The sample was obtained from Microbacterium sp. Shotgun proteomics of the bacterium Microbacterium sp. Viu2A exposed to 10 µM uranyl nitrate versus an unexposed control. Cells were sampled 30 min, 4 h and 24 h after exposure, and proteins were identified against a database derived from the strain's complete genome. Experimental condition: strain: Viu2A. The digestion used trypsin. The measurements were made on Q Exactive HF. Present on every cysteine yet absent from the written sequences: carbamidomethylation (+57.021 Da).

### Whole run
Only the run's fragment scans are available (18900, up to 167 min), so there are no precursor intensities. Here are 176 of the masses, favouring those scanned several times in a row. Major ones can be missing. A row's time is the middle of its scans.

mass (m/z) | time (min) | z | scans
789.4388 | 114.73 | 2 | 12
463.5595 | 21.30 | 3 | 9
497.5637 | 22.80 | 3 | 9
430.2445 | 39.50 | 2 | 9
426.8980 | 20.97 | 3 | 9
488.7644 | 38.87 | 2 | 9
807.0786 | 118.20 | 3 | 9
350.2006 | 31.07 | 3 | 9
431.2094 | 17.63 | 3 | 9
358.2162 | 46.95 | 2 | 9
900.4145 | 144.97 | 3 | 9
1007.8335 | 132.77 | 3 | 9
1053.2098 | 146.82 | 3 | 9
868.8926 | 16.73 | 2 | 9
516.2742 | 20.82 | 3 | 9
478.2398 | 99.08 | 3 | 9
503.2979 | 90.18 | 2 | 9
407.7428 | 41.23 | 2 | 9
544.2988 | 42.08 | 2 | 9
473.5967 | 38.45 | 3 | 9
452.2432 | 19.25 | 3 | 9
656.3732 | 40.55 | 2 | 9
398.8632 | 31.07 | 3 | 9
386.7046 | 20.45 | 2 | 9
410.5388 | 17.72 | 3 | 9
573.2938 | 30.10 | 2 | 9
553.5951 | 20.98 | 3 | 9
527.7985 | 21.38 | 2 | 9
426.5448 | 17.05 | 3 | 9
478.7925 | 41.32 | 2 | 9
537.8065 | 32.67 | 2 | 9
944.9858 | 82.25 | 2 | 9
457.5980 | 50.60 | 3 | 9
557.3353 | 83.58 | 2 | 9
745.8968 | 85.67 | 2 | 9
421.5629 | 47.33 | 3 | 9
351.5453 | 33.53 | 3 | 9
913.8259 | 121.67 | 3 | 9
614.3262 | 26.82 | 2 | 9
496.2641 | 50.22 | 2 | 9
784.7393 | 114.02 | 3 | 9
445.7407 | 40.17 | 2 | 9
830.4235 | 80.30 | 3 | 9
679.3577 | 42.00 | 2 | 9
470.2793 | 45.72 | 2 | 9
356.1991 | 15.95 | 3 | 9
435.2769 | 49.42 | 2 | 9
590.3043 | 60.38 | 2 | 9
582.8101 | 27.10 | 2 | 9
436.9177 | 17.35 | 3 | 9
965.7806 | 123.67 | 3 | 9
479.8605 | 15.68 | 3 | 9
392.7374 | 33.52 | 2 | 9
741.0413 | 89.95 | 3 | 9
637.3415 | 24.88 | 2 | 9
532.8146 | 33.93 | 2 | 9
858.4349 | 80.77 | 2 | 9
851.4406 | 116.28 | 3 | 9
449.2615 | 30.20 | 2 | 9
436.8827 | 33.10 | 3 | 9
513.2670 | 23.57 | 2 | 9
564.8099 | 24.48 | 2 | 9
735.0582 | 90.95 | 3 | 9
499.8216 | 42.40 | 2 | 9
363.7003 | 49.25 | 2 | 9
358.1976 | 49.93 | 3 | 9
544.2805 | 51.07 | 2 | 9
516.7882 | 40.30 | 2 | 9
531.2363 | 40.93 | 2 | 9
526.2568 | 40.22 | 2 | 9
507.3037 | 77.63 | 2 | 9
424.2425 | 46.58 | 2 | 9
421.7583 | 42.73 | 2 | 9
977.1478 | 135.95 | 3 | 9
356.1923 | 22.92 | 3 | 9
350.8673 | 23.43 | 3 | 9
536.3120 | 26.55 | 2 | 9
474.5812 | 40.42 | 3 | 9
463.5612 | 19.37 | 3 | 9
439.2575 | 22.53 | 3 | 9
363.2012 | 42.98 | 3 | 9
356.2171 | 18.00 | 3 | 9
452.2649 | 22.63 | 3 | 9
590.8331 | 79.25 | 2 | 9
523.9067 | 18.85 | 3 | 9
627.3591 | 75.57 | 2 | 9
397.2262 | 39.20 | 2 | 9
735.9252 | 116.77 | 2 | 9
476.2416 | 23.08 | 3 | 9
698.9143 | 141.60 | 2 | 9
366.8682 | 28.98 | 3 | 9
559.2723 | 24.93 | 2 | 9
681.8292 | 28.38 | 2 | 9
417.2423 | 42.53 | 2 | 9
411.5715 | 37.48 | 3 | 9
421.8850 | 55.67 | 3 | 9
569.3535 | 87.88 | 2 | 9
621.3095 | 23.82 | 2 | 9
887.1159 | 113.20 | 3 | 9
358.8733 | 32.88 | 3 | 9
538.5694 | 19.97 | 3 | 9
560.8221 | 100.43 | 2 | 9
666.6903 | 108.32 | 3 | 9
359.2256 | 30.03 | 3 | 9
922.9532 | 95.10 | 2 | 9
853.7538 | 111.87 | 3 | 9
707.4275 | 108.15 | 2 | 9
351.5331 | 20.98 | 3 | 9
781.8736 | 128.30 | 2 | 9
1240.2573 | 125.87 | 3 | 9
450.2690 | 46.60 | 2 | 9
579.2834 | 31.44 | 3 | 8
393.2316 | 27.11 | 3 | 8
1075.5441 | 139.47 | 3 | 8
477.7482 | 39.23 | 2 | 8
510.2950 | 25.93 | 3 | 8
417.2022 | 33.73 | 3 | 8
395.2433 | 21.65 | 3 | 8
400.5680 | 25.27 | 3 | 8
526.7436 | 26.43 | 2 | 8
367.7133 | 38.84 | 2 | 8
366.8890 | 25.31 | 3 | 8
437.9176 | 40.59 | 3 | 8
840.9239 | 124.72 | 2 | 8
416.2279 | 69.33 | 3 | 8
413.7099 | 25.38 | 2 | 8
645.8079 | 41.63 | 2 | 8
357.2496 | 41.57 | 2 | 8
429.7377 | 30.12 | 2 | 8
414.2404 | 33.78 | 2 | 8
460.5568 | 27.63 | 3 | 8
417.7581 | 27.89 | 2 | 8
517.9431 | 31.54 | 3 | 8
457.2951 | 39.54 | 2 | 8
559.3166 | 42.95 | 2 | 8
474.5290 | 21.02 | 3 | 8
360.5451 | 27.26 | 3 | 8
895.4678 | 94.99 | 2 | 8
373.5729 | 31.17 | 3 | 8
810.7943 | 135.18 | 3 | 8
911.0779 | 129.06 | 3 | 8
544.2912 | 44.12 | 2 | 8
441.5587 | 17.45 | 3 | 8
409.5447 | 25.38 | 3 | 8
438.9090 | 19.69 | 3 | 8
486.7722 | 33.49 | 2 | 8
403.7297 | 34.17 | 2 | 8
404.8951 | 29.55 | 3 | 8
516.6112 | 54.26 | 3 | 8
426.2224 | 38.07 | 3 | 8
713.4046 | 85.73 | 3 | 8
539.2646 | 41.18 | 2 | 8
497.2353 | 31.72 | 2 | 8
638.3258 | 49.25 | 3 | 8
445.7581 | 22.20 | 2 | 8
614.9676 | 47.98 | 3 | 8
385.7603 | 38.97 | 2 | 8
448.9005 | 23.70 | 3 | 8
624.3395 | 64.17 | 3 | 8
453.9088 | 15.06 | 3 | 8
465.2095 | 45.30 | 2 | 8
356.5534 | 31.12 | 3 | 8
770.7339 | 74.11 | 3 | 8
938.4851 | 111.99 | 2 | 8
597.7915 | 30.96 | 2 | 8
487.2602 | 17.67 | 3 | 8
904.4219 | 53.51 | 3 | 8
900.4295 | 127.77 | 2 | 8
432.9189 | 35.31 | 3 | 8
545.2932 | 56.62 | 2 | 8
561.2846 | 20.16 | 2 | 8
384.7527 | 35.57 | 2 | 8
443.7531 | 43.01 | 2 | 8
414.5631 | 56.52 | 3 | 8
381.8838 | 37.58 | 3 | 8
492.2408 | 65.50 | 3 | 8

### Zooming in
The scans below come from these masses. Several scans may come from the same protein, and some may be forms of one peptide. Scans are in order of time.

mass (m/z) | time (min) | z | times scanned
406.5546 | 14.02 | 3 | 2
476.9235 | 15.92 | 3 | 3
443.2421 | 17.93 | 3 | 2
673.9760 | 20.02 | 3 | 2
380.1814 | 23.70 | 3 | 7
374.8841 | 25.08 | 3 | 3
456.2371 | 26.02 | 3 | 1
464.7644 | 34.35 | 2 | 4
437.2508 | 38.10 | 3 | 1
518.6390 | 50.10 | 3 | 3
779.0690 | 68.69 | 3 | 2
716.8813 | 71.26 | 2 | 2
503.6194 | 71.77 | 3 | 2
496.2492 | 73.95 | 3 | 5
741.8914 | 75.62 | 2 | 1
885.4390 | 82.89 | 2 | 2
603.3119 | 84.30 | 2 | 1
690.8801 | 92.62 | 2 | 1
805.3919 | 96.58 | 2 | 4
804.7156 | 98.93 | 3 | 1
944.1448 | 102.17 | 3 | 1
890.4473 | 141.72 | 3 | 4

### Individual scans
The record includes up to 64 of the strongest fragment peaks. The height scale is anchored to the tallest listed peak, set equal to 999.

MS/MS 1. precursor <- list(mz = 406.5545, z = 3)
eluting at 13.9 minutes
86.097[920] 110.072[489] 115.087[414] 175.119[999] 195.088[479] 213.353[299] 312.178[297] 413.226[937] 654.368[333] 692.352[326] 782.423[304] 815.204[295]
Rank 1: AAGHVQGALTHR
Chance of being right: 99%
Fragment assignments: 175.119 = y1, 312.178 = y2, 413.226 = y3, 654.368 = y6, 782.423 = y7, 692.352 = b8, 115.087 = a2, 195.088 = internal-GH, 86.097 = imm. L/I, 110.072 = imm. H

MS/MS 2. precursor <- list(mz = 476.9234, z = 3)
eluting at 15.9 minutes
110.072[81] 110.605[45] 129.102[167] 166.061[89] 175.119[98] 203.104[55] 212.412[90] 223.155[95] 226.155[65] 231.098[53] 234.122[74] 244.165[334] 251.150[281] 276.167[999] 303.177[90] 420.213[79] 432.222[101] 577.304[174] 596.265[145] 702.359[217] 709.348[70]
Rank 1: TERPRPLTSDTR
Chance of being right: 80%
Alternatives: something else 20%
Fragment assignments: 175.119 = y1, 276.167 = y2, 231.098 = b2, 577.304 = b10^2, 203.104 = a2

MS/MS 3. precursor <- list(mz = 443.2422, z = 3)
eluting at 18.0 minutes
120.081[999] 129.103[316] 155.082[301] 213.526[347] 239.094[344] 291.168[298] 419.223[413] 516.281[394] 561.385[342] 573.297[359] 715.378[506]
Rank 1: KTHFVAAGPGAGSK
Chance of being right: 90%
Fragment assignments: 291.168 = y3, 419.223 = y5, 516.281 = y6, 573.297 = y7, 715.378 = y9, 129.103 = y1-H2O, 155.082 = internal-GP, 120.081 = imm. F

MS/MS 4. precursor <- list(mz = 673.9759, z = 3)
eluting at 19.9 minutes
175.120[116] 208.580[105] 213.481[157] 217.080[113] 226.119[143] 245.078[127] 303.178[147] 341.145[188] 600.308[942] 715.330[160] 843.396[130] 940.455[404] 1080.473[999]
Rank 1: DENTERTPHPQDPAEGAR
Chance of being right: 90%
Fragment assignments: 175.120 = y1, 303.178 = y3, 600.308 = y6, 715.330 = y7, 843.396 = y8, 940.455 = y9, 245.078 = b2, 1080.473 = b9, 217.080 = a2, 226.119 = internal-PQ, 341.145 = internal-PQD

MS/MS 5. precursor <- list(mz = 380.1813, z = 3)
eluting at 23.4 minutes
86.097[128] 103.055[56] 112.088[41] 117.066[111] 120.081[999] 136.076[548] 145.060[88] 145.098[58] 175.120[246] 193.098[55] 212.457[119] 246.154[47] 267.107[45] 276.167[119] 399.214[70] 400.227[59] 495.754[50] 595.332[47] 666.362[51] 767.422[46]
Rank 1: unknown

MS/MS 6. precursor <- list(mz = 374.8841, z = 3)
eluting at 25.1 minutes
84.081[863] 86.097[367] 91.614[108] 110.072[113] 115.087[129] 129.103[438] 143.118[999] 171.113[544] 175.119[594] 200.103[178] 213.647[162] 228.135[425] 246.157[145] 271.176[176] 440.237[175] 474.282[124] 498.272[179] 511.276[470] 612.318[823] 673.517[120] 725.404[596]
Rank 1: VAAGVLTAGHAR
Chance of being right: 99%
Fragment assignments: 175.119 = y1, 246.157 = y2, 440.237 = y4, 511.276 = y5, 612.318 = y6, 725.404 = y7, 171.113 = b2, 143.118 = a2, 200.103 = internal-AAG, 228.135 = internal-AGV, 86.097 = imm. L/I, 110.072 = imm. H

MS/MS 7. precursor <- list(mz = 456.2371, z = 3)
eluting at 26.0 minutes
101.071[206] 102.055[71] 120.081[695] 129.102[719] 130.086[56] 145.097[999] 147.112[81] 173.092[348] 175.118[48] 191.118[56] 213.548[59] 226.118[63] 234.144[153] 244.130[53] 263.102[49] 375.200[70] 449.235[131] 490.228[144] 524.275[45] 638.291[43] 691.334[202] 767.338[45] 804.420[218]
Rank 1: TAFDKLNQSQSK
Chance of being right: 99%
Fragment assignments: 147.112 = y1, 234.144 = y2, 449.235 = y4, 691.334 = y6, 804.420 = y7, 524.275 = y9^2, 173.092 = b2, 129.102 = y1-H2O, 130.086 = y1-NH3, 145.097 = a2, 244.130 = internal-DK, 263.102 = internal-FD, 101.071 = imm. Q, 120.081 = imm. F

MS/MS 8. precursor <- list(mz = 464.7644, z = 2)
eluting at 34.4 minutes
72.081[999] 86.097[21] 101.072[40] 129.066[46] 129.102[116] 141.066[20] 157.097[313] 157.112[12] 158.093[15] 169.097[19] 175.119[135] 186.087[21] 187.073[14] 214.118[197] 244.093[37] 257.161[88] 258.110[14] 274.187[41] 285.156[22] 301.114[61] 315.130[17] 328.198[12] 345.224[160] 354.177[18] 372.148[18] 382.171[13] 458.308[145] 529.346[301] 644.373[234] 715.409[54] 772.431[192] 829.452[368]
Rank 1: VGGADAIAVR
Chance of being right: 99%
Fragment assignments: 175.119 = y1, 274.187 = y2, 345.224 = y3, 458.308 = y4, 529.346 = y5, 644.373 = y6, 715.409 = y7, 772.431 = y8, 829.452 = y9, 157.097 = b2, 214.118 = b3, 285.156 = b4, 158.093 = y1-NH3, 257.161 = y2-NH3, 328.198 = y3-NH3, 382.171 = b5-H2O, 129.102 = a2, 101.072 = internal-GA-CO, 129.066 = internal-GA, 186.087 = internal-GGA, 187.073 = internal-AD, 244.093 = internal-GAD, 258.110 = internal-ADA, 301.114 = internal-GGAD, 315.130 = internal-GADA, 72.081 = imm. V, 86.097 = imm. L/I

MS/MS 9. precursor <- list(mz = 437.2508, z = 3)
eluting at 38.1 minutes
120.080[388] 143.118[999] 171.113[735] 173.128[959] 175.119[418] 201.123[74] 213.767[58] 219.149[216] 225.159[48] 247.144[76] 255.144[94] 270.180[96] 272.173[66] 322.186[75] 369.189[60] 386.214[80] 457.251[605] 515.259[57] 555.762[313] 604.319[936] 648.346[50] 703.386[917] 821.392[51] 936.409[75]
Rank 1: unidentified

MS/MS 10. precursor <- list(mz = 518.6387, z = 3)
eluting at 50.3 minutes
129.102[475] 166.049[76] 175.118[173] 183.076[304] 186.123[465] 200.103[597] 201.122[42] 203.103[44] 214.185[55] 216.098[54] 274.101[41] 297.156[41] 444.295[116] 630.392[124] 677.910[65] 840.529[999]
Rank 1: AQISEGKPLSVAVVR
Chance of being right: 90%
Fragment assignments: 175.118 = y1, 444.295 = y4, 630.392 = y6, 840.529 = y8, 677.910 = y13^2, 200.103 = b2, 183.076 = b2-NH3, 186.123 = internal-GK, 201.122 = internal-IS, 274.101 = internal-SEG

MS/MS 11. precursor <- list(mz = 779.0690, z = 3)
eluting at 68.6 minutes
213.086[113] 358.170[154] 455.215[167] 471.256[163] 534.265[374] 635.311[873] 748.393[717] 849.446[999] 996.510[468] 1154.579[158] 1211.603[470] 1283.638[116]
Rank 1: DNKLKPDELAGGTFTLTNTGSR
Chance of being right: 90%
Fragment assignments: 534.265 = y5, 635.311 = y6, 748.393 = y7, 849.446 = y8, 996.510 = y9, 1154.579 = y11, 1211.603 = y12, 358.170 = b3, 471.256 = b4, 213.086 = internal-PD, 455.215 = internal-PDEL

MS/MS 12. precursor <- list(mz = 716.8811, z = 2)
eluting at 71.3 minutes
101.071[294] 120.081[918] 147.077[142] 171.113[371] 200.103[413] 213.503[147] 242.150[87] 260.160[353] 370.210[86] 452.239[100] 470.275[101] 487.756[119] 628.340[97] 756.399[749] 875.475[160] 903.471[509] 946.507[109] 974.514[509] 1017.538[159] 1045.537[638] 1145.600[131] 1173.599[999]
Rank 1: ARLESAQFAAQLGA
Chance of being right: 99%
Fragment assignments: 147.077 = y2, 260.160 = y3, 470.275 = b4, 628.340 = b6, 756.399 = b7, 903.471 = b8, 452.239 = b8^2, 974.514 = b9, 487.756 = b9^2, 1045.537 = b10, 1173.599 = b11, 242.150 = y3-H2O, 370.210 = y4-H2O, 875.475 = a8, 946.507 = a9, 1145.600 = a11, 171.113 = internal-LG, 200.103 = internal-AQ, 101.071 = imm. Q, 120.081 = imm. F

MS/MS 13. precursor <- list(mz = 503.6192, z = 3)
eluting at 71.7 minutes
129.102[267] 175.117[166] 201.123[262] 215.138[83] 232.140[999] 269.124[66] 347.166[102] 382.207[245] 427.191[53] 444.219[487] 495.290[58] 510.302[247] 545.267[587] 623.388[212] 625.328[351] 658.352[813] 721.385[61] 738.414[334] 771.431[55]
Rank 1: DIKPGNLLITPDGR
Chance of being right: 99%
Fragment assignments: 175.117 = y1, 232.140 = y2, 347.166 = y3, 444.219 = y4, 545.267 = y5, 658.352 = y6, 771.431 = y7, 625.328 = b6, 738.414 = b7, 427.191 = y4-NH3, 721.385 = b7-NH3, 201.123 = a2, 215.138 = internal-IT, 269.124 = internal-PGN, 382.207 = internal-PGNL, 495.290 = internal-PGNLL

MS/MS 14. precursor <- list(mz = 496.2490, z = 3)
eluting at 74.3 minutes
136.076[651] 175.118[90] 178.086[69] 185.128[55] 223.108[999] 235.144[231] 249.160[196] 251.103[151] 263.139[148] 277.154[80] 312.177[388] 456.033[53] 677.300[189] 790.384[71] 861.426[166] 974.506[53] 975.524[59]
Rank 1: SYVYLALSYDHR
Chance of being right: 99%
Fragment assignments: 175.118 = y1, 312.177 = y2, 677.300 = y5, 790.384 = y6, 861.426 = y7, 974.506 = y8, 251.103 = b2, 223.108 = a2, 185.128 = internal-LA, 235.144 = internal-YV-CO, 249.160 = internal-YL-CO, 263.139 = internal-YV, 277.154 = internal-YL, 136.076 = imm. Y

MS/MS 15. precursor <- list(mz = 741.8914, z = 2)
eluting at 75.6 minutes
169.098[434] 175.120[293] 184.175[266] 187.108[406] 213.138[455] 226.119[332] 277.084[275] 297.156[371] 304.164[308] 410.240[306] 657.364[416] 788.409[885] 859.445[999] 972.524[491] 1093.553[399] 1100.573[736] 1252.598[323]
Rank 1: DVPAGALAMSVAPQR
Chance of being right: 90%
Fragment assignments: 175.120 = y1, 657.364 = y6, 788.409 = y7, 859.445 = y8, 972.524 = y9, 1100.573 = y11, 187.108 = a2, 169.098 = internal-PA, 226.119 = internal-PQ, 297.156 = internal-APQ, 410.240 = internal-PAGAL

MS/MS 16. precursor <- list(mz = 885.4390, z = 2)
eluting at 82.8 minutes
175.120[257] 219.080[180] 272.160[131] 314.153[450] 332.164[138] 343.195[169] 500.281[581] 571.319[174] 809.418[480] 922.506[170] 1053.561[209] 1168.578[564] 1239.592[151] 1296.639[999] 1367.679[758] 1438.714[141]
Rank 1: MSLAAGADMITHAPLDR
Chance of being right: 99%
Fragment assignments: 175.120 = y1, 500.281 = y4, 571.319 = y5, 809.418 = y7, 922.506 = y8, 1053.561 = y9, 1168.578 = y10, 1239.592 = y11, 1296.639 = y12, 1367.679 = y13, 1438.714 = y14, 219.080 = b2, 332.164 = b3, 314.153 = b3-H2O, 272.160 = internal-SLA, 343.195 = internal-SLAA

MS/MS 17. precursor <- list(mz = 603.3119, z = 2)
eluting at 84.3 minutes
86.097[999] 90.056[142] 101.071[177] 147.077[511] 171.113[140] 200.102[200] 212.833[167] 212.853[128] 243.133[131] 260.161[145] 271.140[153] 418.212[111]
Compared with scan 12, this peptide measures about 227.14 Da lighter. Shared peaks include scan 12's y2 and y3. Shifted by that mass: that scan's b4 to 243.133 (b2 here).
Rank 1: LESAQFAAQLGA
Chance of being right: 90%
Fragment assignments: 90.056 = y1, 147.077 = y2, 260.161 = y3, 243.133 = b2, 171.113 = internal-LG, 200.102 = internal-AQ, 271.140 = internal-AAQ, 86.097 = imm. L/I, 101.071 = imm. Q

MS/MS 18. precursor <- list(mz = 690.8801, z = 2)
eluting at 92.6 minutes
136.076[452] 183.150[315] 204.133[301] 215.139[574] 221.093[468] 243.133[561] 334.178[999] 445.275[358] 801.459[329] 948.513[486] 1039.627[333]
Rank 1: YGLVFDQIAQVK
Chance of being right: 90%
Fragment assignments: 445.275 = y4, 801.459 = y7, 948.513 = y8, 221.093 = b2, 334.178 = b3, 136.076 = imm. Y

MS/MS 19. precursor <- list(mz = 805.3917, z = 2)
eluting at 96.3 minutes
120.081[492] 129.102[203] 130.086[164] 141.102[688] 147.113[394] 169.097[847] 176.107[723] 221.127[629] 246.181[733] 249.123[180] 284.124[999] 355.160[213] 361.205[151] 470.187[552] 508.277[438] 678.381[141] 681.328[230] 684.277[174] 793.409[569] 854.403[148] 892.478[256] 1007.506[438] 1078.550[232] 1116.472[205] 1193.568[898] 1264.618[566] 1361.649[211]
Rank 1: FTPADADVDAVFDVK
Chance of being right: 99%
Fragment assignments: 147.113 = y1, 246.181 = y2, 361.205 = y3, 508.277 = y4, 678.381 = y6, 793.409 = y7, 892.478 = y8, 1007.506 = y9, 1078.550 = y10, 1193.568 = y11, 1264.618 = y12, 1361.649 = y13, 681.328 = y13^2, 249.123 = b2, 129.102 = y1-H2O, 130.086 = y1-NH3, 221.127 = a2, 141.102 = internal-PA-CO, 169.097 = internal-PA, 284.124 = internal-PAD, 355.160 = internal-PADA, 470.187 = internal-PADAD, 120.081 = imm. F

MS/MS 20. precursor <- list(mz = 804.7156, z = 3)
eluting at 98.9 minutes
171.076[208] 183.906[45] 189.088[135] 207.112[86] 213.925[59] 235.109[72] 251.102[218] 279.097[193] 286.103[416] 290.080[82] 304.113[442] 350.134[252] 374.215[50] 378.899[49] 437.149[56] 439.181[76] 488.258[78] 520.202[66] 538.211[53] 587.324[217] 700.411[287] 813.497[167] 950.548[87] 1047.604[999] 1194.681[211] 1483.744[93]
Rank 1: TSDYAYDICEFPHLIVNQAR
Chance of being right: 99%
Fragment assignments: 374.215 = y3, 488.258 = y4, 587.324 = y5, 700.411 = y6, 813.497 = y7, 950.548 = y8, 1047.604 = y9, 1194.681 = y10, 1483.744 = y12, 189.088 = b2, 304.113 = b3, 538.211 = b5, 171.076 = b2-H2O, 286.103 = b3-H2O, 520.202 = b5-H2O, 207.112 = internal-YA-CO, 235.109 = internal-YA, 251.102 = internal-DY-CO, 279.097 = internal-DY, 290.080 = internal-CE, 350.134 = internal-DYA, 437.149 = internal-CEF

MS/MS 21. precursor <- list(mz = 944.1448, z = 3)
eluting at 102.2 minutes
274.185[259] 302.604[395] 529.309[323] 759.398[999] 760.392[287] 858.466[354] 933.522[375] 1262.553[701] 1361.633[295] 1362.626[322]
Rank 1: ATTIASGAVIGPDTTLVDCEVGEDAIVR
Chance of being right: 60%
Alternatives: something else 40%
Fragment assignments: 274.185 = y2, 759.398 = y7, 858.466 = y8, 1361.633 = y12, 1362.626 = y12 isotope

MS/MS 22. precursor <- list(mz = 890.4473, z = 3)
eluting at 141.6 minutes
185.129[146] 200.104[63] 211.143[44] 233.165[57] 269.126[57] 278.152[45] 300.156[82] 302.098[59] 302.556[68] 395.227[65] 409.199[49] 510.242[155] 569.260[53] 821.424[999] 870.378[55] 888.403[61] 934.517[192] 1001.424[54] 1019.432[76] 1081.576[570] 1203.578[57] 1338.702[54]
Rank 1: ALDDATAETMLAQGTVFIPTLTMMK
Chance of being right: 99%
Fragment assignments: 278.152 = y2, 409.199 = y3, 510.242 = y4, 821.424 = y7, 934.517 = y8, 1081.576 = y9, 1338.702 = y12, 185.129 = b2, 300.156 = b3, 888.403 = b9, 1019.432 = b10, 1203.578 = b12, 569.260 = b6-H2O, 870.378 = b9-H2O, 1001.424 = b10-H2O, 200.104 = internal-AQ, 211.143 = internal-IP, 302.098 = internal-DDA

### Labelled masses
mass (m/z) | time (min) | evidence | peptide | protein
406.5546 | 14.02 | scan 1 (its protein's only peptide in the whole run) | AAGHVQGALTHR | Helix-turn-helix domain-containing protein (A0ACD4B2Q4) (rests on one peptide)
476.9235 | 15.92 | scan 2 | TERPRPLTSDTR (uncertain) | -
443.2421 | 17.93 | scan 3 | KTHFVAAGPGAGSK | ligA1
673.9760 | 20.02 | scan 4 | DENTERTPHPQDPAEGAR | Uncharacterized protein (A0AAJ5VAC5)
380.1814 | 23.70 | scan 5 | no label | -
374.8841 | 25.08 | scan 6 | VAAGVLTAGHAR | parB
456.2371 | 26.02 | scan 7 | TAFDKLNQSQSK | dnaK
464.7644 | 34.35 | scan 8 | VGGADAIAVR | Dihydrolipoamide acetyltransferase component of pyruvate dehydrogenase complex (A0A4Y4BAF7)
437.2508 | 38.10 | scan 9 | no label | -
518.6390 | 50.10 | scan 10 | AQISEGKPLSVAVVR | SseB protein N-terminal domain-containing protein (A0A4Y4B6M8)
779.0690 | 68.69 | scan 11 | DNKLKPDELAGGTFTLTNTGSR | Dihydrolipoamide acetyltransferase component of pyruvate dehydrogenase complex (A0A4Y4BAF7)
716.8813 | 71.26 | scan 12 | ARLESAQFAAQLGA | Dihydrolipoamide acetyltransferase component of pyruvate dehydrogenase complex (A0A4Y4BAF7)
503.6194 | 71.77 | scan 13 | DIKPGNLLITPDGR | non-specific serine/threonine protein kinase (A0AAJ6AND4)
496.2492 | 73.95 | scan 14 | SYVYLALSYDHR | Dihydrolipoamide acetyltransferase component of pyruvate dehydrogenase complex (A0A4Y4BAF7)
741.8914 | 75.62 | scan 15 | DVPAGALAMSVAPQR | glmU
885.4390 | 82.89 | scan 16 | MSLAAGADMITHAPLDR | Amidohydrolase (A0A2T7VZK8)
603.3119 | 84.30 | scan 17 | LESAQFAAQLGA | Dihydrolipoamide acetyltransferase component of pyruvate dehydrogenase complex (A0A4Y4BAF7)
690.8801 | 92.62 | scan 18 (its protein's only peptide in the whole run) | YGLVFDQIAQVK | deoC (rests on one peptide)
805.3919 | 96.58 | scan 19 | FTPADADVDAVFDVK | 3-hydroxybenzoate 4-monooxygenase (A0AAD3ZYF2)
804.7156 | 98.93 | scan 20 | TSDYAYDICEFPHLIVNQAR | 3-hydroxybenzoate 4-monooxygenase (A0AAD3ZYF2)
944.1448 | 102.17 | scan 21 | ATTIASGAVIGPDTTLVDCEVGEDAIVR (uncertain) | glmU, if the peptide is right
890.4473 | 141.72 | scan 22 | ALDDATAETMLAQGTVFIPTLTMMK | Amidohydrolase (A0A2T7VZK8)

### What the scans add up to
- Scans 8, 11, 12, 14 and 17: 5 peptides of Dihydrolipoamide acetyltransferase component of pyruvate dehydrogenase complex (MLI01_19820, A0A4Y4BAF7, Microbacterium maritypicum). These scans cover residues 486-507, 538-559 and 575-588 of its 588 residues.
- Scans 16 and 22: 2 peptides of Amidohydrolase (DC432_14890, A0A2T7VZK8, Microbacterium testaceum). These scans cover residues 199-240 of its 388 residues.
- Scans 19 and 20: 2 peptides of 3-hydroxybenzoate 4-monooxygenase (F6W70_14600, A0AAD3ZYF2, Microbacterium maritypicum). These scans cover residues 123-142 and 517-531 of its 623 residues.